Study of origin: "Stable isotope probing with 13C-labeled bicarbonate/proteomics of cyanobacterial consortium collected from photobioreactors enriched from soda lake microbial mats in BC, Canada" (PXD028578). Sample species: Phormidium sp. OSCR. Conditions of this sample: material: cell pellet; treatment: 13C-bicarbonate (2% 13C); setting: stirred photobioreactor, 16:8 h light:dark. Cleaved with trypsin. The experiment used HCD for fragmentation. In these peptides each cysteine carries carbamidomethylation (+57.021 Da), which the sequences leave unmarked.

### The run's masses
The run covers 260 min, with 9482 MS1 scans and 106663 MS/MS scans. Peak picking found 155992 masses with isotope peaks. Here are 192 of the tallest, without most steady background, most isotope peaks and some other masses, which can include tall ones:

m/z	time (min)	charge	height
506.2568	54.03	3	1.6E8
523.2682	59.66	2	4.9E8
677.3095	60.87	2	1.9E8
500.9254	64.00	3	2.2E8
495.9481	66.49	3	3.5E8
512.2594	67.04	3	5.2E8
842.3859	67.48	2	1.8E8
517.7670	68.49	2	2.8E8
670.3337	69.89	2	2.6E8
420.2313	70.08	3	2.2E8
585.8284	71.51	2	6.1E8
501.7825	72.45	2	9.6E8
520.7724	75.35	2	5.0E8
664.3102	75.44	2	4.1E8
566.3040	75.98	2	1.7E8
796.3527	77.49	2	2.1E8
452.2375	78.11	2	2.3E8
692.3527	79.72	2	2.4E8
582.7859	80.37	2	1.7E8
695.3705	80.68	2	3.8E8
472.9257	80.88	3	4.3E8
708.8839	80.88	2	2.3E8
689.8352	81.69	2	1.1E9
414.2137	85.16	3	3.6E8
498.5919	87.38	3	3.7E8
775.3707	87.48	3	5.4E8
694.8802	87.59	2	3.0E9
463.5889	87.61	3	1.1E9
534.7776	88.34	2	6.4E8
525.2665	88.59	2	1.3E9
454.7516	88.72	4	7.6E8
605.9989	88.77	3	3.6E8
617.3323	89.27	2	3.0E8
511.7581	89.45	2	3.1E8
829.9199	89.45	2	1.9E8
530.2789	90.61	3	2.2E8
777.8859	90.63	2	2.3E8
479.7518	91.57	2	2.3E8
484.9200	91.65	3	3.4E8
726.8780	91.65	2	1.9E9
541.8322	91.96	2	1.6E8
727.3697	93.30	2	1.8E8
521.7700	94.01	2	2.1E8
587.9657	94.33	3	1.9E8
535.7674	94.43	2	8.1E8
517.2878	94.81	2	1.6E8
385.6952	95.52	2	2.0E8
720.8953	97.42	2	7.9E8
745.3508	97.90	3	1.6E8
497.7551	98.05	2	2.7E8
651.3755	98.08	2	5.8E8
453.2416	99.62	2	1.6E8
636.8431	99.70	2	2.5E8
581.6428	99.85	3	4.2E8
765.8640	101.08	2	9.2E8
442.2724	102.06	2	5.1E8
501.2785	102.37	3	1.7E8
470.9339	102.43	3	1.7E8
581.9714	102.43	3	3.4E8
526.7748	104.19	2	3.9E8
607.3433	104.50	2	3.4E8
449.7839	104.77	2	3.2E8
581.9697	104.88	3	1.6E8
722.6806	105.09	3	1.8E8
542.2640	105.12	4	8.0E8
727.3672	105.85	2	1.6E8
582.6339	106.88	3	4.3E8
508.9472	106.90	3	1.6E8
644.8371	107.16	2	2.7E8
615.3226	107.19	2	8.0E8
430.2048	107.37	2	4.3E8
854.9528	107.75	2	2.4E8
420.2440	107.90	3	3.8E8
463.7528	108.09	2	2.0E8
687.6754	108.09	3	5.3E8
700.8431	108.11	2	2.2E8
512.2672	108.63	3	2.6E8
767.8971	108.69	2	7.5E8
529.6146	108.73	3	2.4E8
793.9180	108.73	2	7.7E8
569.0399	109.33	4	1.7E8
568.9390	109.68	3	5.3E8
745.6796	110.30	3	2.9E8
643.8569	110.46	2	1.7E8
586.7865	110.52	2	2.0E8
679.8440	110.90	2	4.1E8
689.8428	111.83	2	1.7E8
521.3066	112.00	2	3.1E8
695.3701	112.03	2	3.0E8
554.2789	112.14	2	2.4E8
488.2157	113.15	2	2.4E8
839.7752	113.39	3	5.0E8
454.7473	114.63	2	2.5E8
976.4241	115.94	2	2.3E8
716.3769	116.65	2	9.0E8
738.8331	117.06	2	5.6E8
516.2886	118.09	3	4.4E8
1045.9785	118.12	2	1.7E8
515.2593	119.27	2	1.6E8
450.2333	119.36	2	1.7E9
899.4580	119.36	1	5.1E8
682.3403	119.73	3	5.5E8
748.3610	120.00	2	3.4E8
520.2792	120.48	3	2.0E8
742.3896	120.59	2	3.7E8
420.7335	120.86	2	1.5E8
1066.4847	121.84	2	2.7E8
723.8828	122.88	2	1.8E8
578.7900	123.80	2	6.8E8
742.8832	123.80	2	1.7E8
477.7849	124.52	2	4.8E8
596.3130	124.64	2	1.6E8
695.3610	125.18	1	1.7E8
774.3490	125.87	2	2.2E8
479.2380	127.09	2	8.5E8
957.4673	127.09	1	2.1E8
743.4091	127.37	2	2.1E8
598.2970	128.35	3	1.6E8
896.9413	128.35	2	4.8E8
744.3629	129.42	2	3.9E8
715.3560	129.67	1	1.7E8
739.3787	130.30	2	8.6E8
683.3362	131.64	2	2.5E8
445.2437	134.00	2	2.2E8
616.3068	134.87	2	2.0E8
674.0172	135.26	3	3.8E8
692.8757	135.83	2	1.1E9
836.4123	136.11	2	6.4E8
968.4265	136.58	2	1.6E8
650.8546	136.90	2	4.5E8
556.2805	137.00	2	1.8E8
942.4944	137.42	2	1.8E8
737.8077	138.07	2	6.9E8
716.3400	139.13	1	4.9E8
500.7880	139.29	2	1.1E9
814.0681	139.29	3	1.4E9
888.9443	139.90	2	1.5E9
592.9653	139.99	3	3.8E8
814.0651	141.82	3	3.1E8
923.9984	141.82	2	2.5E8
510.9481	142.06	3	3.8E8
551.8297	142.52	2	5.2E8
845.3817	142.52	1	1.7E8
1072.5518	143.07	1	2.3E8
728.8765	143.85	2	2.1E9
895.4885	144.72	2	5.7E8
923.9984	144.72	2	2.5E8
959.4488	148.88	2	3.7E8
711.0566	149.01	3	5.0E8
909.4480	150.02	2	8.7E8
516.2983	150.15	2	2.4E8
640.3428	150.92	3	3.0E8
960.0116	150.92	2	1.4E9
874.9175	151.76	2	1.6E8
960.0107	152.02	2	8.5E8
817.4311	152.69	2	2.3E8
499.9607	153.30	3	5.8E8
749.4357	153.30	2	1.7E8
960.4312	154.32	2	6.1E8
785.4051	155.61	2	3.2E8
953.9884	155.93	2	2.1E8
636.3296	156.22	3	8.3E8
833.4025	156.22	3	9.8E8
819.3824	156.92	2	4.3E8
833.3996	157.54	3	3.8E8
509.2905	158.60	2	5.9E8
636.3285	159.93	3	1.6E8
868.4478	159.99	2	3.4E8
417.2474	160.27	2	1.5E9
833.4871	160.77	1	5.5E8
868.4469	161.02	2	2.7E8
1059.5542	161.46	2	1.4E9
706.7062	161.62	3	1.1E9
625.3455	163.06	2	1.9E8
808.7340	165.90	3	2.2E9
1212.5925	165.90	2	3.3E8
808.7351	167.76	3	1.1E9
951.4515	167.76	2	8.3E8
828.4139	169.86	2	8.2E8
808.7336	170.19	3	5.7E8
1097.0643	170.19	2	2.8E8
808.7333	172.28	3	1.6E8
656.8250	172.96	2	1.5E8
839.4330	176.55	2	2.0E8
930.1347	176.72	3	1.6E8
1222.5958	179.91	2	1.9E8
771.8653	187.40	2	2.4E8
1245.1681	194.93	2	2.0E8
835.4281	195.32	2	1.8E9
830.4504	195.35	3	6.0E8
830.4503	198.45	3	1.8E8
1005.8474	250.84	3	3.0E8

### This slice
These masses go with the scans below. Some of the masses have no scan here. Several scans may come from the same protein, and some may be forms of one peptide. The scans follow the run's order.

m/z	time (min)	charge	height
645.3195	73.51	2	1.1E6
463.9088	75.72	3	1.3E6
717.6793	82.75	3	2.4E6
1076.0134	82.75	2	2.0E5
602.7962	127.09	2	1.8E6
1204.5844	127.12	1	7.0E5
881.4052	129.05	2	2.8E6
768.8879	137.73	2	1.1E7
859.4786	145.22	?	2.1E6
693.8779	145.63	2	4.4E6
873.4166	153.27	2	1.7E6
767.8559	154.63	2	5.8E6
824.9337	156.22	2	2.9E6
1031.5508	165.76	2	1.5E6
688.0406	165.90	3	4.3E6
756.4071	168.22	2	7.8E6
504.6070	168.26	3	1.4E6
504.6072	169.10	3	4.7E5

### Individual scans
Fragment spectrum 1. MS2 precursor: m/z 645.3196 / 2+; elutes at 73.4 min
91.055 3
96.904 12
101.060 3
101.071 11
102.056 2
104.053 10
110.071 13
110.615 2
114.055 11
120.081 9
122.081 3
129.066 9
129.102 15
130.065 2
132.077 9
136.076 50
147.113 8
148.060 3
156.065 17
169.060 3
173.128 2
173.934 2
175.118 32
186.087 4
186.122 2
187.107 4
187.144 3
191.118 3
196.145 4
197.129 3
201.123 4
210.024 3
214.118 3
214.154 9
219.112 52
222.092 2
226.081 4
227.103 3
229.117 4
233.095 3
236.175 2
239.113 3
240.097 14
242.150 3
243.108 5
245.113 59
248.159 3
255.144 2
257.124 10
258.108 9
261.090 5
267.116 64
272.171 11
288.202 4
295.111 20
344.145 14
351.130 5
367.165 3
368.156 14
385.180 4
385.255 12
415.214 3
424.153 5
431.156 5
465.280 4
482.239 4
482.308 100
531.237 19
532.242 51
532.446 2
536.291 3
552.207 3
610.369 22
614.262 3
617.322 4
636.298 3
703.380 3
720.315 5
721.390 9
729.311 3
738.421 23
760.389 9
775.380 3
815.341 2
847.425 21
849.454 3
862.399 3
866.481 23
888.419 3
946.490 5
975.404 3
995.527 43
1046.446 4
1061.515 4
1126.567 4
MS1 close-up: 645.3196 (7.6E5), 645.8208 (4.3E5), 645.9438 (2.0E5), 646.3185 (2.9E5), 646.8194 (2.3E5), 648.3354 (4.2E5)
Match: YMEQQQPPIR, probability 99%
Fragment annotation:
- y1 +R, 175.118
- y2 +I, 288.202
- y3 +P, 385.255
- y4 +P, 482.308
- y5 +Q, 610.369
- y6 +Q, 738.421
- y7 +Q, 866.481
- y8 +E, 995.527
- y9 +M, 1126.567
- b2 +YM, 295.111
- b3 +E, 424.153
- b4 +Q, 552.207
- y4-NH3, 465.280
- y6-NH3, 721.390
- y7-NH3, 849.454
- a2, 267.116
- internal-ME-CO, 233.095
- internal-EQ-H2O, 240.097
- internal-QQ, 257.124
- internal-EQ, 258.108
- internal-ME, 261.090
- internal-QQQ, 385.180
- Imm-Q, 101.071
- Imm-E, 102.056
- Imm-M, 104.053
- Imm-Y, 136.076

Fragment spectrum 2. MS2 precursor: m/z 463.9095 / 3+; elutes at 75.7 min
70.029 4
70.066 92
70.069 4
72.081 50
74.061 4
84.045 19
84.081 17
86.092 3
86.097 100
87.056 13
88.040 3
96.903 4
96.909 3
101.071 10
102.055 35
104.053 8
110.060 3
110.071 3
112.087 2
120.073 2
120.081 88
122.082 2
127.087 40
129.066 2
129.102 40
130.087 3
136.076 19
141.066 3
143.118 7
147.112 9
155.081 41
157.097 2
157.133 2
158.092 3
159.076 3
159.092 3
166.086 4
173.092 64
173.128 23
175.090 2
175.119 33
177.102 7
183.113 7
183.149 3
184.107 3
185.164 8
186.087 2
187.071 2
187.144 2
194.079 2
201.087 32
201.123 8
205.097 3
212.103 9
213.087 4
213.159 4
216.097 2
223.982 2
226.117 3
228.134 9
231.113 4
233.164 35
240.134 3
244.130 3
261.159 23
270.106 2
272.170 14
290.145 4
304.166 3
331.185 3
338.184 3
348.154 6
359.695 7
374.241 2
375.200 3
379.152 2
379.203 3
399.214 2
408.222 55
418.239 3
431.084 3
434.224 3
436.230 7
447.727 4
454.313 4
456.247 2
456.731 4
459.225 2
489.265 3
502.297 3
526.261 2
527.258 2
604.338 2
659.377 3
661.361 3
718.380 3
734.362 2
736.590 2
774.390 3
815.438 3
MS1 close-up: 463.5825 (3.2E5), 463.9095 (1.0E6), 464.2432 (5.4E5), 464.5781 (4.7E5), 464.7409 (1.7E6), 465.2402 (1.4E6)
Match: AEFLNPGGSVKDR, probability 99%
Fragment annotation:
- y1 +R, 175.119
- y2 +D, 290.145
- y3 +K, 418.239
- y5 +SV, 604.338
- y6 +G, 661.361
- y6++, 331.185
- y7 +G, 718.380
- y7++, 359.695
- y8 +P, 815.438
- y8++, 408.222
- b2 +AE, 201.087
- b3 +F, 348.154
- y1-NH3, 158.092
- y8-H2O++, 399.214
- y9-NH3++, 456.731
- a2, 173.092
- internal-PG-CO, 127.087
- internal-PG, 155.081
- internal-NP-CO, 184.107
- internal-NP, 212.103
- internal-LN, 228.134
- internal-FL-CO, 233.164
- internal-KD, 244.130
- internal-FL, 261.159
- internal-FLN, 375.200
- Imm-P, 70.066
- Imm-V, 72.081
- Imm-E-H2O, 84.045
- Imm-K-NH3, 84.081
- Imm-L/I, 86.097
- Imm-N, 87.056
- Imm-D, 88.040
- Imm-E, 102.055
- Imm-R-NH3, 112.087
- Imm-F, 120.081

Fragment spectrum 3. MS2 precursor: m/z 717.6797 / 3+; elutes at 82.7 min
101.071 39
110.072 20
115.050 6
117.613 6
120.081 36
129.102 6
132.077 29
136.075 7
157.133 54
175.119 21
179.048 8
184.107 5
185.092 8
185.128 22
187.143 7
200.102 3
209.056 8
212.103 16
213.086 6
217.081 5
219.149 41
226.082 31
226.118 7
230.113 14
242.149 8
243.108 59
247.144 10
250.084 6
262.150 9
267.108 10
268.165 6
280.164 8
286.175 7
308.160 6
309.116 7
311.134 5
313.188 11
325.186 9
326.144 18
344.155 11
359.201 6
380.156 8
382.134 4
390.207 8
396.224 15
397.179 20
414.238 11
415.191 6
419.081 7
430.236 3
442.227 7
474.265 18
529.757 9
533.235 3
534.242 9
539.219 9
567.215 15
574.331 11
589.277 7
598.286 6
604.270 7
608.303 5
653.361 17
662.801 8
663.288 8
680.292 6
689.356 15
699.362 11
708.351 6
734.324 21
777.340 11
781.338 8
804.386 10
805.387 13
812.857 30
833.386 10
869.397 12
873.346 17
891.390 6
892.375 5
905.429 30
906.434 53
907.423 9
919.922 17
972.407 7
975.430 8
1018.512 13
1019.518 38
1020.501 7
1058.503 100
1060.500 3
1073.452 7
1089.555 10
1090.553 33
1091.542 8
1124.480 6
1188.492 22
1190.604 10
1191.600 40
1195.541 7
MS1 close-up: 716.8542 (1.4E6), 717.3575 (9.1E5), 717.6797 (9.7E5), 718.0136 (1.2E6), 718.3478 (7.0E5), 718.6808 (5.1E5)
Match: ALQTLANDEHPQVAECAQR, probability 99%
Fragment annotation:
- y1 +R, 175.119
- y4 +CAQ, 534.242
- y5 +E, 663.288
- y6 +A, 734.324
- y7 +V, 833.386
- y9 +PQ, 1058.503
- y9++, 529.757
- y10 +H, 1195.541
- y10++, 598.286
- y11++ +E, 662.801
- y13++ +ND, 777.340
- y14++ +A, 812.857
- y15++ +L, 869.397
- y16++ +T, 919.922
- b2 +AL, 185.128
- b3 +Q, 313.188
- b4 +T, 414.238
- y10-H2O++, 589.277
- y17-NH3++, 975.430
- b4-H2O, 396.224
- a2, 157.133
- internal-TLA-H2O, 268.165
- internal-TLA, 286.175
- internal-PQV, 325.186
- internal-DEH, 382.134
- Imm-Q, 101.071
- Imm-H, 110.072

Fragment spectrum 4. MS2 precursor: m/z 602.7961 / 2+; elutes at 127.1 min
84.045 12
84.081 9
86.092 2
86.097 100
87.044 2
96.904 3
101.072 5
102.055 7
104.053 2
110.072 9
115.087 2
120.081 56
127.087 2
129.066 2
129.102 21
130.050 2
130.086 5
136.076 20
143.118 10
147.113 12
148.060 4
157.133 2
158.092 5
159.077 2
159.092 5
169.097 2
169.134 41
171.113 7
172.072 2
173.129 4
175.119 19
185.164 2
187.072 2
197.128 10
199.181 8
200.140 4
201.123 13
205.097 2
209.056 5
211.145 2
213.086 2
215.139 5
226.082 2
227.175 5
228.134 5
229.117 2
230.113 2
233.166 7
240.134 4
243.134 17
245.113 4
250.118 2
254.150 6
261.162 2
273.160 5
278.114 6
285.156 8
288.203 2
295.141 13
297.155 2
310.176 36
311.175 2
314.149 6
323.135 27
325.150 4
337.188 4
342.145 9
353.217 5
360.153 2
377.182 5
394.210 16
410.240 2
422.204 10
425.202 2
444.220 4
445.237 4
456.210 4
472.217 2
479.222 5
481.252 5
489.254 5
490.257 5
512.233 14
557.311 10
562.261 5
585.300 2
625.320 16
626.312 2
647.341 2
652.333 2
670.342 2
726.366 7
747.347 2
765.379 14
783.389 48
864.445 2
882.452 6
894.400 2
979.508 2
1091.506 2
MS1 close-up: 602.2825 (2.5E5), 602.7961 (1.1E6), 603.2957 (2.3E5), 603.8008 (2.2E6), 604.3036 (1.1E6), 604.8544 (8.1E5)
Match: (pyro)-QNPVGTISDYK, probability 99%
Fragment annotation:
- y1 +K, 147.113
- y2 +Y, 310.176
- y3 +D, 425.202
- y4 +S, 512.233
- y5 +I, 625.320
- y6 +T, 726.366
- y7 +G, 783.389
- y8 +V, 882.452
- y9 +P, 979.508
- y9++, 490.257
- b2 +(pyro)-QN, 226.082
- b3 +P, 323.135
- b4 +V, 422.204
- b5 +G, 479.222
- y1-H2O, 129.102
- y1-NH3, 130.086
- y7-H2O, 765.379
- y8-H2O, 864.445
- y9-H2O++, 481.252
- b2-NH3, 209.056
- b6-H2O, 562.261
- a1, 84.045
- a3, 295.141
- a4, 394.210
- internal-GT, 159.077
- internal-PV-CO, 169.134
- internal-IS-CO, 173.129
- internal-PV, 197.128
- internal-IS, 201.123
- internal-TI, 215.139
- internal-PVG, 254.150
- Imm-K-NH3, 84.081
- Imm-L/I, 86.097
- Imm-Q, 101.072
- Imm-Y, 136.076

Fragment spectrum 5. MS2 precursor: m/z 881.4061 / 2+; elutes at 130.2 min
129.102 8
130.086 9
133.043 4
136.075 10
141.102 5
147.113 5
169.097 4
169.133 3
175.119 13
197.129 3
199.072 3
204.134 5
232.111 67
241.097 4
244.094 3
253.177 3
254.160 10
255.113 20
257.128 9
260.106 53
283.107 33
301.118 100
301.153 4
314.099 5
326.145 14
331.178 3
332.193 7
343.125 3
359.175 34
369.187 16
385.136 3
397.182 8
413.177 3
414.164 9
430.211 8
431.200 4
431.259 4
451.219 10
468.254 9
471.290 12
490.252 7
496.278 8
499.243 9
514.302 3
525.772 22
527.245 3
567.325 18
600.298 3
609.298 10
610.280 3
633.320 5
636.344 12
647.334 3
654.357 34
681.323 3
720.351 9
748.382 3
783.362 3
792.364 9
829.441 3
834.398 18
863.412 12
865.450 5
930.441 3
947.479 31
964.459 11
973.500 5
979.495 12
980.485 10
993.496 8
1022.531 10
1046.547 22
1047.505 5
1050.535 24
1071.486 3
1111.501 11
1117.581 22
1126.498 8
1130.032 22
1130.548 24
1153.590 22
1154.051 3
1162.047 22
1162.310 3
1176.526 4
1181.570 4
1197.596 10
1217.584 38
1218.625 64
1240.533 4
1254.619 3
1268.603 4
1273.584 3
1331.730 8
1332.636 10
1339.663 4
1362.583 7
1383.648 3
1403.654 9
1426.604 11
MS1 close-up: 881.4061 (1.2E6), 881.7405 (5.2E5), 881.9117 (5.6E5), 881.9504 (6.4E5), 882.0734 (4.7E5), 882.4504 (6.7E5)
Match: CVVADPM(ox)GSGLYSYVK, probability 90%
Fragment annotation:
- y1 +K, 147.113
- y4 +SYV, 496.278
- y7 +GLY, 829.441
- y9 +GS, 973.500
- y11 +PM(ox), 1217.584
- y11++, 609.298
- y13 +AD, 1403.654
- b2 +CV, 260.106
- b3 +V, 359.175
- b4 +A, 430.211
- y1-H2O, 129.102
- y1-NH3, 130.086
- y11-CH4SO, 1153.590
- y11-H2O++, 600.298
- a1, 133.043
- a2, 232.111
- a3, 331.178
- internal-YSY, 414.164
- Imm-Y, 136.075

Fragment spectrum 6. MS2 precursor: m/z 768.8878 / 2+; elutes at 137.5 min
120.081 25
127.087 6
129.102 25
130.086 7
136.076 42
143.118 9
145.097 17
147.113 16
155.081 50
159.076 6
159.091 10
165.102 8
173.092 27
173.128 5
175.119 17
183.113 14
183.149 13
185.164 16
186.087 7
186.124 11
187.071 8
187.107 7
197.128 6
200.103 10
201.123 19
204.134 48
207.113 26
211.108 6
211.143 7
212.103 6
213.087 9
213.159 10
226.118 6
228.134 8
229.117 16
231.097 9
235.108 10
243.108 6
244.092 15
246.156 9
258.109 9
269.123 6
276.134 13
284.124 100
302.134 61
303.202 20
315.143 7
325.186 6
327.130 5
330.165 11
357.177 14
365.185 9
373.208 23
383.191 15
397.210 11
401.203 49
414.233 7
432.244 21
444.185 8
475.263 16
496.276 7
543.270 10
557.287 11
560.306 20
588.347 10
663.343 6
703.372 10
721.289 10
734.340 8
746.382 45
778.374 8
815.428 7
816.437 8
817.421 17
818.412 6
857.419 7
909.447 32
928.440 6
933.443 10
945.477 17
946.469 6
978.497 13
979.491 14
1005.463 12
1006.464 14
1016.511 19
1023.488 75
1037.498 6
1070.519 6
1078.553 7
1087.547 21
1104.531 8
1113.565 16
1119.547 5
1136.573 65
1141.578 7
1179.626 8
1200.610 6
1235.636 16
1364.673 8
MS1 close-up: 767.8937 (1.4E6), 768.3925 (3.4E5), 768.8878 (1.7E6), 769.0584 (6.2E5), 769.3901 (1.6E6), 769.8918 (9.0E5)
Match: ATEVINYWQEVGK, probability 99%
Fragment annotation:
- y1 +K, 147.113
- y2 +G, 204.134
- y3 +V, 303.202
- y4 +E, 432.244
- y5 +Q, 560.306
- y6 +W, 746.382
- y7 +Y, 909.447
- y8 +N, 1023.488
- y9 +I, 1136.573
- y10 +V, 1235.636
- y11 +E, 1364.673
- b2 +AT, 173.092
- b3 +E, 302.134
- b4 +V, 401.203
- y1-H2O, 129.102
- y1-NH3, 130.086
- y2-H2O, 186.124
- y2-NH3, 187.107
- y4-H2O, 414.233
- y6-NH3++, 365.185
- y8-NH3, 1006.464
- y9-NH3, 1119.547
- b2-H2O, 155.081
- b3-H2O, 284.124
- b4-H2O, 383.191
- b5-H2O, 496.276
- a2, 145.097
- a4, 373.208
- internal-VI-CO, 185.164
- internal-EV-CO, 201.123
- internal-EV-H2O, 211.108
- internal-TE-H2O, 213.087
- internal-VI, 213.159
- internal-IN, 228.134
- internal-EV, 229.117
- internal-TE, 231.097
- internal-QE, 258.109
- internal-WQ, 315.143
- internal-TEV, 330.165
- internal-QEV, 357.177
- internal-WQE, 444.185
- Imm-Y, 136.076
- Imm-W, 159.091

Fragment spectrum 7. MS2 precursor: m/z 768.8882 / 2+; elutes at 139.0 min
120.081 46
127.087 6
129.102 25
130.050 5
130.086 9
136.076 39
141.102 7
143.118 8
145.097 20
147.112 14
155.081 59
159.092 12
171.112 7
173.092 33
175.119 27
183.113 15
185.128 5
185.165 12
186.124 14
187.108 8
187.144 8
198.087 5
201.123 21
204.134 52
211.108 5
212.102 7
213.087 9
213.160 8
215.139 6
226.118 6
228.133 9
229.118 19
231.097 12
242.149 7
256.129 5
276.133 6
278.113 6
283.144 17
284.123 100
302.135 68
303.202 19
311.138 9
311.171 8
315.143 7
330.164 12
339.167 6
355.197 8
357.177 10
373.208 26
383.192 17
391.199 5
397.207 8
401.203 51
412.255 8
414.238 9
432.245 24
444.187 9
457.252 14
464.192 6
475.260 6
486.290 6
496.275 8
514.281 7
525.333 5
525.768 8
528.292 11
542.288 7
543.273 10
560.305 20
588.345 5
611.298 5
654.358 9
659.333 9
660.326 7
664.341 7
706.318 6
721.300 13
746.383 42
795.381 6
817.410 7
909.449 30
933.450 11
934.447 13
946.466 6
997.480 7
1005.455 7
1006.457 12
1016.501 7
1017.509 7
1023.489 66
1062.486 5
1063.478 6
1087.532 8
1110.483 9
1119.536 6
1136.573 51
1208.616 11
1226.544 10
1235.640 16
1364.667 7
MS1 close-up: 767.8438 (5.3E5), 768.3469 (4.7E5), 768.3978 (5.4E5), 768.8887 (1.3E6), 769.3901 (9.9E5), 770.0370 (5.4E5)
The same precursor as scan 6, but 2 min later. Shared peaks include that scan's y3, y4, y5, y6, y7, y8, y9 and y10.
Match: ATEVINYWQEVGK, probability 99%
Fragment annotation:
- y1 +K, 147.112
- y2 +G, 204.134
- y3 +V, 303.202
- y4 +E, 432.245
- y5 +Q, 560.305
- y6 +W, 746.383
- y7 +Y, 909.449
- y8 +N, 1023.489
- y9 +I, 1136.573
- y10 +V, 1235.640
- b2 +AT, 173.092
- b3 +E, 302.135
- b4 +V, 401.203
- y1-H2O, 129.102
- y1-NH3, 130.086
- y2-H2O, 186.124
- y2-NH3, 187.108
- y4-H2O, 414.238
- y5-H2O, 542.288
- y5-NH3, 543.273
- y8-NH3, 1006.457
- b2-H2O, 155.081
- b3-H2O, 284.123
- b4-H2O, 383.192
- b5-H2O, 496.275
- b6-NH3, 611.298
- a2, 145.097
- a4, 373.208
- internal-VI-CO, 185.165
- internal-EV-CO, 201.123
- internal-EV-H2O, 211.108
- internal-TE-H2O, 213.087
- internal-VI, 213.160
- internal-IN, 228.133
- internal-EV, 229.118
- internal-TE, 231.097
- internal-NY, 278.113
- internal-WQ, 315.143
- internal-TEV, 330.164
- internal-QEV-H2O, 339.167
- internal-QEV, 357.177
- internal-INY, 391.199
- internal-WQE, 444.187
- internal-NYW, 464.192
- Imm-Y, 136.076
- Imm-W, 159.092

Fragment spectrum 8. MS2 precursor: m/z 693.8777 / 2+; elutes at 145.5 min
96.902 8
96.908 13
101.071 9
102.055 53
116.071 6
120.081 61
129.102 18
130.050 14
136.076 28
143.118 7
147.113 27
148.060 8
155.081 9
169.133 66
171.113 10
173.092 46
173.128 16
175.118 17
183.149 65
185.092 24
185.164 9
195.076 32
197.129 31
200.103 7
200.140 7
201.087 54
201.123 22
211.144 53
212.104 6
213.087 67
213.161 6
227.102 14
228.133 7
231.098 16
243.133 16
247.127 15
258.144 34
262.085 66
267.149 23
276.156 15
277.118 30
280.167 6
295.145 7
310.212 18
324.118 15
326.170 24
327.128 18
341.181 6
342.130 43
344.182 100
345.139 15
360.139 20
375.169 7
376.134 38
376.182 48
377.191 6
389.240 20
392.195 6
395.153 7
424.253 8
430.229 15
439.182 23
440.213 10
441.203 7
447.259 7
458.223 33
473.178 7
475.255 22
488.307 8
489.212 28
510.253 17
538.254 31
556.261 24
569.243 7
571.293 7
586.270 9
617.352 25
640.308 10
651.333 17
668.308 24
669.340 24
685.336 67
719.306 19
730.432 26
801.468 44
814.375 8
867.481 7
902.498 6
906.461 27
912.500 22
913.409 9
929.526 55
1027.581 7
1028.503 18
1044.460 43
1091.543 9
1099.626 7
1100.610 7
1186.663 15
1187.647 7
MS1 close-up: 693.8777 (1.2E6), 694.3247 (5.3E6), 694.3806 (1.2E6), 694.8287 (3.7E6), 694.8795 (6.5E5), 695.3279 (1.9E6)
Match: AESGIQALEVLEK, probability 99%
Fragment annotation:
- y1 +K, 147.113
- y2 +E, 276.156
- y3 +L, 389.240
- y4 +V, 488.307
- y5 +E, 617.352
- y6 +L, 730.432
- y7 +A, 801.468
- y8 +Q, 929.526
- y10 +GI, 1099.626
- y11 +S, 1186.663
- b2 +AE, 201.087
- b4 +SG, 345.139
- b5 +I, 458.223
- y1-H2O, 129.102
- y2-H2O, 258.144
- y8-NH3, 912.500
- b4-H2O, 327.128
- b5-H2O, 440.213
- a2, 173.092
- a5, 430.229
- Imm-Q, 101.071
- Imm-E, 102.055
Likely also present: ETEPVLNM(ox)NPLD (2+, m/z 694.32): b2 231.098, y2 247.127, y3 344.182, b3 360.139, b5 556.261, b6 669.340, y6 719.306, y9 1028.503, b9 1044.460

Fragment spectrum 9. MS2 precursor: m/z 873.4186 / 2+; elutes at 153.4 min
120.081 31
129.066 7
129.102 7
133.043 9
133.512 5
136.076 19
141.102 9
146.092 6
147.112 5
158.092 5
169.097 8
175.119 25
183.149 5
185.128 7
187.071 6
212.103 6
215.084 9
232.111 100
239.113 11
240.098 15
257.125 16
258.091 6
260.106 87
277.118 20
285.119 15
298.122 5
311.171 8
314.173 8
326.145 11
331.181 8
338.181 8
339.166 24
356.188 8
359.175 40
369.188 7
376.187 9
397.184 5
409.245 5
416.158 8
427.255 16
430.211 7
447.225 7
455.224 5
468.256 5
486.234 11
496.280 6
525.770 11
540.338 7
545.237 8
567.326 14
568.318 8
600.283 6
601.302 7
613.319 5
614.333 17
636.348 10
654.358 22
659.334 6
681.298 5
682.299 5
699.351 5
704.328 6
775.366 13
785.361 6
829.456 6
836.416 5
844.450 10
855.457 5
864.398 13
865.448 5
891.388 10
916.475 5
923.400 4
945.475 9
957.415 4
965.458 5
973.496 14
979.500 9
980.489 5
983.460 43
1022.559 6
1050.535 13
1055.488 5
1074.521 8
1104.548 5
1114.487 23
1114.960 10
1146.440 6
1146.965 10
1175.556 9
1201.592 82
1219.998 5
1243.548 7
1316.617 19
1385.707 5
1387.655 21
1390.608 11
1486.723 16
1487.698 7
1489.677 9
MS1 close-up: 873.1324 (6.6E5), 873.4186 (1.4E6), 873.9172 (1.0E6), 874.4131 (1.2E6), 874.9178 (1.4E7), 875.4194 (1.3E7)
Relative to scan 5, the neutral mass is about 15.98 Da lighter. The peaks in common include scan 5's b2, b3, b4, y1, y4 and y9. Shifted by that mass, divided by the ion's charge: that scan's y11 to 1201.592, y11++ to 601.302, y13 to 1387.655.
Match: CVVADPMGSGLYSYVK, probability 99%
Fragment annotation:
- y1 +K, 147.112
- y3 +YV, 409.245
- y4 +S, 496.280
- y5 +Y, 659.334
- y8 +SGL, 916.475
- y9 +G, 973.496
- y10 +M, 1104.548
- y11 +P, 1201.592
- y11++, 601.302
- y12 +D, 1316.617
- y13 +A, 1387.655
- y14 +V, 1486.723
- b2 +CV, 260.106
- b3 +V, 359.175
- b4 +A, 430.211
- b5 +D, 545.237
- y1-H2O, 129.102
- a1, 133.043
- a2, 232.111
- a3, 331.181
- Imm-Y, 136.076

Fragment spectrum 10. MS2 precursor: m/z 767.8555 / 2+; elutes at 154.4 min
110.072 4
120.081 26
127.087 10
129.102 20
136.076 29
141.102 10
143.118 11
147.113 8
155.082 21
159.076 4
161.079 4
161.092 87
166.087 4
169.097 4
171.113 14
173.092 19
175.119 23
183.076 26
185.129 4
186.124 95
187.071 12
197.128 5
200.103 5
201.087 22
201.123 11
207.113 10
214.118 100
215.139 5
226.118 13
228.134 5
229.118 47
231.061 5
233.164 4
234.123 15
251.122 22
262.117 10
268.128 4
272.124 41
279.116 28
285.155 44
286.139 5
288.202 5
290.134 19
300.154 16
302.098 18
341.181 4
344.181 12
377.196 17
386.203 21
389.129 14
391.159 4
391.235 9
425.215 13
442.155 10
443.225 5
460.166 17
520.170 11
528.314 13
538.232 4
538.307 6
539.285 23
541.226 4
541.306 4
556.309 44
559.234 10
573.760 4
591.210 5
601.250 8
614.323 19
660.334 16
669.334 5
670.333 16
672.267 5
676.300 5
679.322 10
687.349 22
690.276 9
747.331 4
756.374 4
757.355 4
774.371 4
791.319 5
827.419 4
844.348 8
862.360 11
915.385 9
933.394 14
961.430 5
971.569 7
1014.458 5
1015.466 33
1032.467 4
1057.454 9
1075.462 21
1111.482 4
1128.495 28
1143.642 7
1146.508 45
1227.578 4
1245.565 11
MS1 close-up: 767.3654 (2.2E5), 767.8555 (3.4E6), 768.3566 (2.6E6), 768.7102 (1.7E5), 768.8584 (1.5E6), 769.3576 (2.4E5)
Match: NVATGLMSADDAVEAA, probability 99%
Fragment annotation:
- y2 +AA, 161.092
- y3 +E, 290.134
- b2 +NV, 214.118
- b3 +A, 285.155
- b4 +T, 386.203
- b5 +G, 443.225
- b6 +L, 556.309
- b7 +M, 687.349
- b11, 1075.462
- b12 +A, 1146.508
- b13 +V, 1245.565
- y3-H2O, 272.124
- b3-NH3, 268.128
- b5-H2O, 425.215
- b6-NH3, 539.285
- b7-H2O, 669.334
- b8-H2O, 756.374
- b8-NH3, 757.355
- b11-H2O, 1057.454
- b12-H2O, 1128.495
- a2, 186.124
- a6, 528.314
- internal-VA-CO, 143.118
- internal-AT-H2O, 155.082
- internal-TG, 159.076
- internal-VA, 171.113
- internal-AT, 173.092
- internal-EA-H2O, 183.076
- internal-AD, 187.071
- internal-EA, 201.087
- internal-VE-CO, 201.123
- internal-VE, 229.118
- internal-DD, 231.061
- internal-DAV, 286.139
- internal-AVE, 300.154
- internal-ADD, 302.098
- internal-SADD, 389.129

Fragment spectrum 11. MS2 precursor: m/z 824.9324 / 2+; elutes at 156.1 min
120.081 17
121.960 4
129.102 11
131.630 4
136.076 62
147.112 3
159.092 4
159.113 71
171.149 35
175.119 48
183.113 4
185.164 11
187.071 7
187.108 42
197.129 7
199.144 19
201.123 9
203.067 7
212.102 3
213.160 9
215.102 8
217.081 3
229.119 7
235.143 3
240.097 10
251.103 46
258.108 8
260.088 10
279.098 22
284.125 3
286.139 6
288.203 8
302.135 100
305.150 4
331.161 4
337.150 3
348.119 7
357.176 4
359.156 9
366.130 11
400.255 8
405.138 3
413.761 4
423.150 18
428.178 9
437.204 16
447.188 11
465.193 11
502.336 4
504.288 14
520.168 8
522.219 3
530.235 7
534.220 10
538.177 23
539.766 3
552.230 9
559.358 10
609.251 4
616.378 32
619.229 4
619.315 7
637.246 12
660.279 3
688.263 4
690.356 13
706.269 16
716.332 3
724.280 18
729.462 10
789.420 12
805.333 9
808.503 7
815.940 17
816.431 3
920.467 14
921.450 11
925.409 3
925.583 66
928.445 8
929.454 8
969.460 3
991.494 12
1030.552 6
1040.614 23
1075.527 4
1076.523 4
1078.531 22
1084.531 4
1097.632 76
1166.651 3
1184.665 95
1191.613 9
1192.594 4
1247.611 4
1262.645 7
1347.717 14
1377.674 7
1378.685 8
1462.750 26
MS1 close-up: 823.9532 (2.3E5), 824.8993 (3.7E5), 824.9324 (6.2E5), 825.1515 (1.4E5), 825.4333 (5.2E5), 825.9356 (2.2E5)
Match: SVDYSGDVPLGGTILR, probability 99%
Fragment annotation:
- y1 +R, 175.119
- y2 +L, 288.203
- y4 +TI, 502.336
- y5 +G, 559.358
- y6 +G, 616.378
- y7 +L, 729.462
- y8++ +P, 413.761
- y9 +V, 925.583
- y10 +D, 1040.614
- y11 +G, 1097.632
- y12 +S, 1184.665
- y13 +Y, 1347.717
- y14 +D, 1462.750
- b2 +SV, 187.108
- b3 +D, 302.135
- b4 +Y, 465.193
- b5 +S, 552.230
- b6 +G, 609.251
- b7 +D, 724.280
- y8-H2O, 808.503
- y12-H2O, 1166.651
- b3-H2O, 284.125
- b4-H2O, 447.188
- b5-H2O, 534.220
- b7-H2O, 706.269
- b8-H2O, 805.333
- a2, 159.113
- a4, 437.204
- internal-VP, 197.129
- internal-VD, 215.102
- internal-YS, 251.103
- internal-SGD, 260.088
- internal-DY, 279.098
- internal-DYS-H2O, 348.119
- internal-SGDV, 359.156
- internal-DYS, 366.130
- internal-DYSG, 423.150
- Imm-Y, 136.076

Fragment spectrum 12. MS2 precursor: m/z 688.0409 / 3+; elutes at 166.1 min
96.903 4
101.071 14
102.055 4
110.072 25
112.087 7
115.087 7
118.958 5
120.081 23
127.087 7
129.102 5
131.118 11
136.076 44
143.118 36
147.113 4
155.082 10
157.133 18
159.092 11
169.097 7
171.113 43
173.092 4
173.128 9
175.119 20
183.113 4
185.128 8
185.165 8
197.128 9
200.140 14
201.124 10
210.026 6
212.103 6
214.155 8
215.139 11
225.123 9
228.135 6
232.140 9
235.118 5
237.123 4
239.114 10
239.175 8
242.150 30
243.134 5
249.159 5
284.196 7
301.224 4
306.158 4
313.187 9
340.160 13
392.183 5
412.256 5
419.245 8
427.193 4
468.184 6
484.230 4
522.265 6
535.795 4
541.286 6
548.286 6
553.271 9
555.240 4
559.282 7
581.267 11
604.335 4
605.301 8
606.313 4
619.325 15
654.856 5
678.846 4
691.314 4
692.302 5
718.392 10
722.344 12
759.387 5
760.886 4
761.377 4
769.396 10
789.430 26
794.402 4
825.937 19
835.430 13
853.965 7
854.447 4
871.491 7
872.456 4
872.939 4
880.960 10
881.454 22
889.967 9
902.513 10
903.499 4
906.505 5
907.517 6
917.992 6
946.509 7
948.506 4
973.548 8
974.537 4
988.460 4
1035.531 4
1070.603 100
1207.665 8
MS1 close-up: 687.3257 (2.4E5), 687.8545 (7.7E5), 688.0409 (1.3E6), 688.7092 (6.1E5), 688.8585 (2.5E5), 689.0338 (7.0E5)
Match: VAIQLNDTHPAIAVAELMR, probability 99%
Fragment annotation:
- y1 +R, 175.119
- y2 +M, 306.158
- y3 +L, 419.245
- y4 +E, 548.286
- y5 +A, 619.325
- y6 +V, 718.392
- y7 +A, 789.430
- y8 +I, 902.513
- y9 +A, 973.548
- y10 +P, 1070.603
- y11 +H, 1207.665
- y11++, 604.335
- y12++ +T, 654.856
- y14++ +ND, 769.396
- y15++ +L, 825.937
- y16++ +Q, 889.967
- y17++ +I, 946.509
- b2 +VA, 171.113
- b3 +I, 284.196
- b4 +Q, 412.256
- y14-NH3++, 760.886
- y16-H2O++, 880.960
- y16-NH3++, 881.454
- a2, 143.118
- internal-AI-CO, 157.133
- internal-PA, 169.097
- internal-AI, 185.128
- internal-LN-CO, 200.140
- internal-IQ-CO, 214.155
- internal-EL-CO, 215.139
- internal-EL-H2O, 225.123
- internal-LN, 228.135
- internal-HP, 235.118
- internal-TH, 239.114
- internal-IQ, 242.150
- internal-EL, 243.134
- internal-AIQ, 313.187
- internal-NDTH, 468.184
- Imm-Q, 101.071
- Imm-E, 102.055
- Imm-H, 110.072
- Imm-R-NH3, 112.087

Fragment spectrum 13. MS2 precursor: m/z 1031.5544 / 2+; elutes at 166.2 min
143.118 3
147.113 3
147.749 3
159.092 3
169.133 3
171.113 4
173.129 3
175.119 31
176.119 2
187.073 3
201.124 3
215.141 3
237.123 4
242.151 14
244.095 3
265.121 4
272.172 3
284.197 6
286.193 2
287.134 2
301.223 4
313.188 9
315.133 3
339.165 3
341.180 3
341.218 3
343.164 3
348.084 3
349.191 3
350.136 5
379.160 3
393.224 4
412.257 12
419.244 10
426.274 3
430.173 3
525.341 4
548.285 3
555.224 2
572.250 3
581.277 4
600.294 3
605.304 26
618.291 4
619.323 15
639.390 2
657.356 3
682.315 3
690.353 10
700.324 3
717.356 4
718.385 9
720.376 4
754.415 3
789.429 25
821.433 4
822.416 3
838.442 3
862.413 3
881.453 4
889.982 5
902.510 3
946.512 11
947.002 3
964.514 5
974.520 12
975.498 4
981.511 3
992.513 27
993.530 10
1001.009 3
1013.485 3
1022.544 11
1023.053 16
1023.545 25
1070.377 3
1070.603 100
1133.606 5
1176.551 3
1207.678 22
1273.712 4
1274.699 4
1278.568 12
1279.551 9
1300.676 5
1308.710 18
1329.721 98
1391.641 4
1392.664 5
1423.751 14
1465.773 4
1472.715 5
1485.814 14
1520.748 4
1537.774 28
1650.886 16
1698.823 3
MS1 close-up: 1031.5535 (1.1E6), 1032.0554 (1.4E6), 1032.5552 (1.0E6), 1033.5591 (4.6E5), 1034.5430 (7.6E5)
Same neutral mass as scan 12, at another charge and at about the same time. Shared peaks include that scan's y5, y6, y7, y8, y10, y11, y16++ and y17++.
Match: VAIQLNDTHPAIAVAELMR, probability 90%
Fragment annotation:
- y1 +R, 175.119
- y3 +LM, 419.244
- y4 +E, 548.285
- y5 +A, 619.323
- y6 +V, 718.385
- y7 +A, 789.429
- y8 +I, 902.510
- y10 +PA, 1070.603
- y11 +H, 1207.678
- y12 +T, 1308.710
- y13 +D, 1423.751
- y14 +N, 1537.774
- y15 +L, 1650.886
- y16++ +Q, 889.982
- y17++ +I, 946.512
- b2 +VA, 171.113
- b3 +I, 284.197
- b4 +Q, 412.257
- b5 +L, 525.341
- b6 +N, 639.390
- b7 +D, 754.415
- b9 +TH, 992.513
- b12 +PAI, 1273.712
- y14-NH3, 1520.748
- y16-NH3++, 881.453
- b8-NH3, 838.442
- b9-H2O, 974.520
- b9-NH3, 975.498
- a2, 143.118
- precursor-H2O++, 1022.544
- precursor-NH3++, 1023.053
- internal-IQ, 242.151
- internal-AIQ, 313.188
- internal-LND, 343.164
- internal-AIQL, 426.274

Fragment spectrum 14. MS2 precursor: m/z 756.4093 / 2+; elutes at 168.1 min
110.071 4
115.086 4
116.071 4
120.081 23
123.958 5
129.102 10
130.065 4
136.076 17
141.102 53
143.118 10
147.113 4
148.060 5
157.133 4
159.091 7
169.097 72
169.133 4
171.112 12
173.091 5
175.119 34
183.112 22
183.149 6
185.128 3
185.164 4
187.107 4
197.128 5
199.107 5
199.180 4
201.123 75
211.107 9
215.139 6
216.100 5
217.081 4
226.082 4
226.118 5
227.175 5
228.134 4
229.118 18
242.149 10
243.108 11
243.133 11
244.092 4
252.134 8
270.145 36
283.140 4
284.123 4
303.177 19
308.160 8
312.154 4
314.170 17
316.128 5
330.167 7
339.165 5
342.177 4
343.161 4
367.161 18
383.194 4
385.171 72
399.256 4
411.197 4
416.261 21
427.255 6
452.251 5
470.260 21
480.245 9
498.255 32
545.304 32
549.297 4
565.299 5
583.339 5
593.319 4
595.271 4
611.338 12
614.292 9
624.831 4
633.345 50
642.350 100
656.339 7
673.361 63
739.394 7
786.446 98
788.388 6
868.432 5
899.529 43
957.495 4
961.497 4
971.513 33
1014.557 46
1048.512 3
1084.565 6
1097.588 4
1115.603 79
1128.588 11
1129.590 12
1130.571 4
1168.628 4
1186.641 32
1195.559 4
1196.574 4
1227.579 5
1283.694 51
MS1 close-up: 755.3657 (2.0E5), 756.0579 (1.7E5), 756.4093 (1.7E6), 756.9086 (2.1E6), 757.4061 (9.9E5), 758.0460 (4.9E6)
Match: EVPATDILQELQR, probability 99%
Fragment annotation:
- y1 +R, 175.119
- y2 +Q, 303.177
- y3 +L, 416.261
- y4 +E, 545.304
- y5 +Q, 673.361
- y6 +L, 786.446
- y7 +I, 899.529
- y8 +D, 1014.557
- y9 +T, 1115.603
- y10 +A, 1186.641
- y11 +P, 1283.694
- y11++, 642.350
- b2 +EV, 229.118
- b5 +PAT, 498.255
- y5-NH3, 656.339
- y9-H2O, 1097.588
- y9-H2O++, 549.297
- y10-H2O, 1168.628
- y11-H2O++, 633.345
- b2-H2O, 211.107
- b3-H2O, 308.160
- b5-H2O, 480.245
- b6-H2O, 595.271
- a2, 201.123
- a5, 470.260
- internal-PA-CO, 141.102
- internal-PA, 169.097
- internal-VP-CO, 169.133
- internal-AT, 173.091
- internal-VP, 197.128
- internal-IL-CO, 199.180
- internal-EL-CO, 215.139
- internal-TD, 217.081
- internal-IL, 227.175
- internal-LQ, 242.149
- internal-EL, 243.133
- internal-PAT-H2O, 252.134
- internal-PAT, 270.145
- internal-TDI-H2O, 312.154
- internal-TDI, 330.167
- internal-PATD, 385.171
- internal-PATDIL, 611.338

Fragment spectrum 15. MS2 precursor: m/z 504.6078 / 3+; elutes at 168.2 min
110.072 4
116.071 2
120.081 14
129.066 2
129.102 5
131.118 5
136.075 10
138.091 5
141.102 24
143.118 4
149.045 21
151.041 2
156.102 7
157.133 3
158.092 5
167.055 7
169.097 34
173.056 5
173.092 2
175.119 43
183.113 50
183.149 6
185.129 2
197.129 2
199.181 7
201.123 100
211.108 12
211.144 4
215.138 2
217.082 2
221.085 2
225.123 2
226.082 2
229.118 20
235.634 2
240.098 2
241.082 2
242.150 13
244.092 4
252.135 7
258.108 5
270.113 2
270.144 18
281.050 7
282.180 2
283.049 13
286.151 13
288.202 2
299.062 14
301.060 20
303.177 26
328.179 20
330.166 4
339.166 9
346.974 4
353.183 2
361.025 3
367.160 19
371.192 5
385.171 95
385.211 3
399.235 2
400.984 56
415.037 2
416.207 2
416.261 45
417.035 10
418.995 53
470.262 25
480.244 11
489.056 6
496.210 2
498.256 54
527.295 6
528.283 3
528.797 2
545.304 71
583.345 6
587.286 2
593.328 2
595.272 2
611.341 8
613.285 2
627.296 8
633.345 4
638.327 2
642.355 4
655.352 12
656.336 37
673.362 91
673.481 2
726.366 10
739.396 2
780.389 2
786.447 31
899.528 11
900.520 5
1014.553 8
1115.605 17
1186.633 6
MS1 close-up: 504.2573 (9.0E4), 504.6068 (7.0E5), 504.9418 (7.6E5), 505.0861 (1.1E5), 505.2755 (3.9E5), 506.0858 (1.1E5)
The same neutral mass as scan 14, in a different charge state and at about the same time. The peaks in common include scan 14's y4, y5, y6, y7, y8, y9, y10 and y11++.
Match: EVPATDILQELQR, probability 99%
Fragment annotation:
- y1 +R, 175.119
- y2 +Q, 303.177
- y3 +L, 416.261
- y4 +E, 545.304
- y5 +Q, 673.362
- y6 +L, 786.447
- y7 +I, 899.528
- y8 +D, 1014.553
- y9 +T, 1115.605
- y10 +A, 1186.633
- y11++ +P, 642.355
- b2 +EV, 229.118
- b5 +PAT, 498.256
- b6 +D, 613.285
- b7 +I, 726.366
- y1-NH3, 158.092
- y2-NH3, 286.151
- y3-NH3, 399.235
- y4-H2O, 527.295
- y5-H2O, 655.352
- y5-NH3, 656.336
- y5-H2O++, 328.179
- y6-NH3++, 385.211
- y11-H2O++, 633.345
- b2-H2O, 211.108
- b5-H2O, 480.244
- b6-H2O, 595.272
- a2, 201.123
- a5, 470.262
- internal-PA-CO, 141.102
- internal-PA, 169.097
- internal-AT, 173.092
- internal-VP, 197.129
- internal-TD, 217.082
- internal-QE-H2O, 240.098
- internal-LQ, 242.150
- internal-PAT-H2O, 252.135
- internal-QE, 258.108
- internal-PAT, 270.144
- internal-TDI, 330.166
- internal-LQE-H2O, 353.183
- internal-LQE, 371.192
- internal-PATD, 385.171
- internal-PATDIL, 611.341

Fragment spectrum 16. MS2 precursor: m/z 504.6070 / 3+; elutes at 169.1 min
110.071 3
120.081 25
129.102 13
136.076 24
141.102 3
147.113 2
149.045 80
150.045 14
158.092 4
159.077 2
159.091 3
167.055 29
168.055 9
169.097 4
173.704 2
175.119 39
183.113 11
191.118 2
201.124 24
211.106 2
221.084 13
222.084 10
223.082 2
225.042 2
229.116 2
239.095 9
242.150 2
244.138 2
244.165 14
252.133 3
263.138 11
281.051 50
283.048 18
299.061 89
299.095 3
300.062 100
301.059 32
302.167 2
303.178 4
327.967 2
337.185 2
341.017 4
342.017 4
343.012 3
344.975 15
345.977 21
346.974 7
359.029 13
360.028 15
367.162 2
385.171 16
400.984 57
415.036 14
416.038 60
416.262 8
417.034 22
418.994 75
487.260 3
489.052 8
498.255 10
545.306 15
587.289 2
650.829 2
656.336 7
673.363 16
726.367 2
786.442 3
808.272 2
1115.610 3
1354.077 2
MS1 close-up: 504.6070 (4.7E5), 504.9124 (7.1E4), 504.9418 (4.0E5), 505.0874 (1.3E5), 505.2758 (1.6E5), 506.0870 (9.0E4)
Same precursor as scan 15. The peaks in common include scan 15's b7, y1, y2, y3, y4, y5, y6 and y9.
Match: EVPATDILQELQR, probability 90%
Fragment annotation:
- y1 +R, 175.119
- y2 +Q, 303.178
- y3 +L, 416.262
- y4 +E, 545.306
- y5 +Q, 673.363
- y5++, 337.185
- y6 +L, 786.442
- y9 +TDI, 1115.610
- b2 +EV, 229.116
- b5 +PAT, 498.255
- b7 +DI, 726.367
- y1-NH3, 158.092
- y5-NH3, 656.336
- b2-H2O, 211.106
- a2, 201.124

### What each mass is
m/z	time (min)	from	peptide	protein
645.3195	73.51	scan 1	YMEQQQPPIR	-
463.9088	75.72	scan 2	AEFLNPGGSVKDR	cysteine synthase (K9VGI6)
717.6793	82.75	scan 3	ALQTLANDEHPQVAECAQR	-
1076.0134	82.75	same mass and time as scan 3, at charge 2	ALQTLANDEHPQVAECAQR	-
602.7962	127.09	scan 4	(pyro)-QNPVGTISDYK	-
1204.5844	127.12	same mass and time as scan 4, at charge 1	(pyro)-QNPVGTISDYK	-
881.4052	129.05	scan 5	CVVADPM(ox)GSGLYSYVK	a variant or close relative of cysteine synthase (K9VGI6)
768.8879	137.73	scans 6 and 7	ATEVINYWQEVGK	-
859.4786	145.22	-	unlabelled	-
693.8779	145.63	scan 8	AESGIQALEVLEK	-
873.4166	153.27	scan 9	CVVADPMGSGLYSYVK	a variant or close relative of cysteine synthase (K9VGI6)
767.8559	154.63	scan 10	NVATGLMSADDAVEAA	-
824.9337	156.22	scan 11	SVDYSGDVPLGGTILR	-
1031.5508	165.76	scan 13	VAIQLNDTHPAIAVAELMR	-
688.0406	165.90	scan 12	VAIQLNDTHPAIAVAELMR	-
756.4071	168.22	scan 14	EVPATDILQELQR	-
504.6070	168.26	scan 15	EVPATDILQELQR	-
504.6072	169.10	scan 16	EVPATDILQELQR	-

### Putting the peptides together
- Scans 2, 5 and 9: 2 peptides of cysteine synthase (Osc7112_2632, K9VGI6, Phormidium nigroviride) or of its close relatives.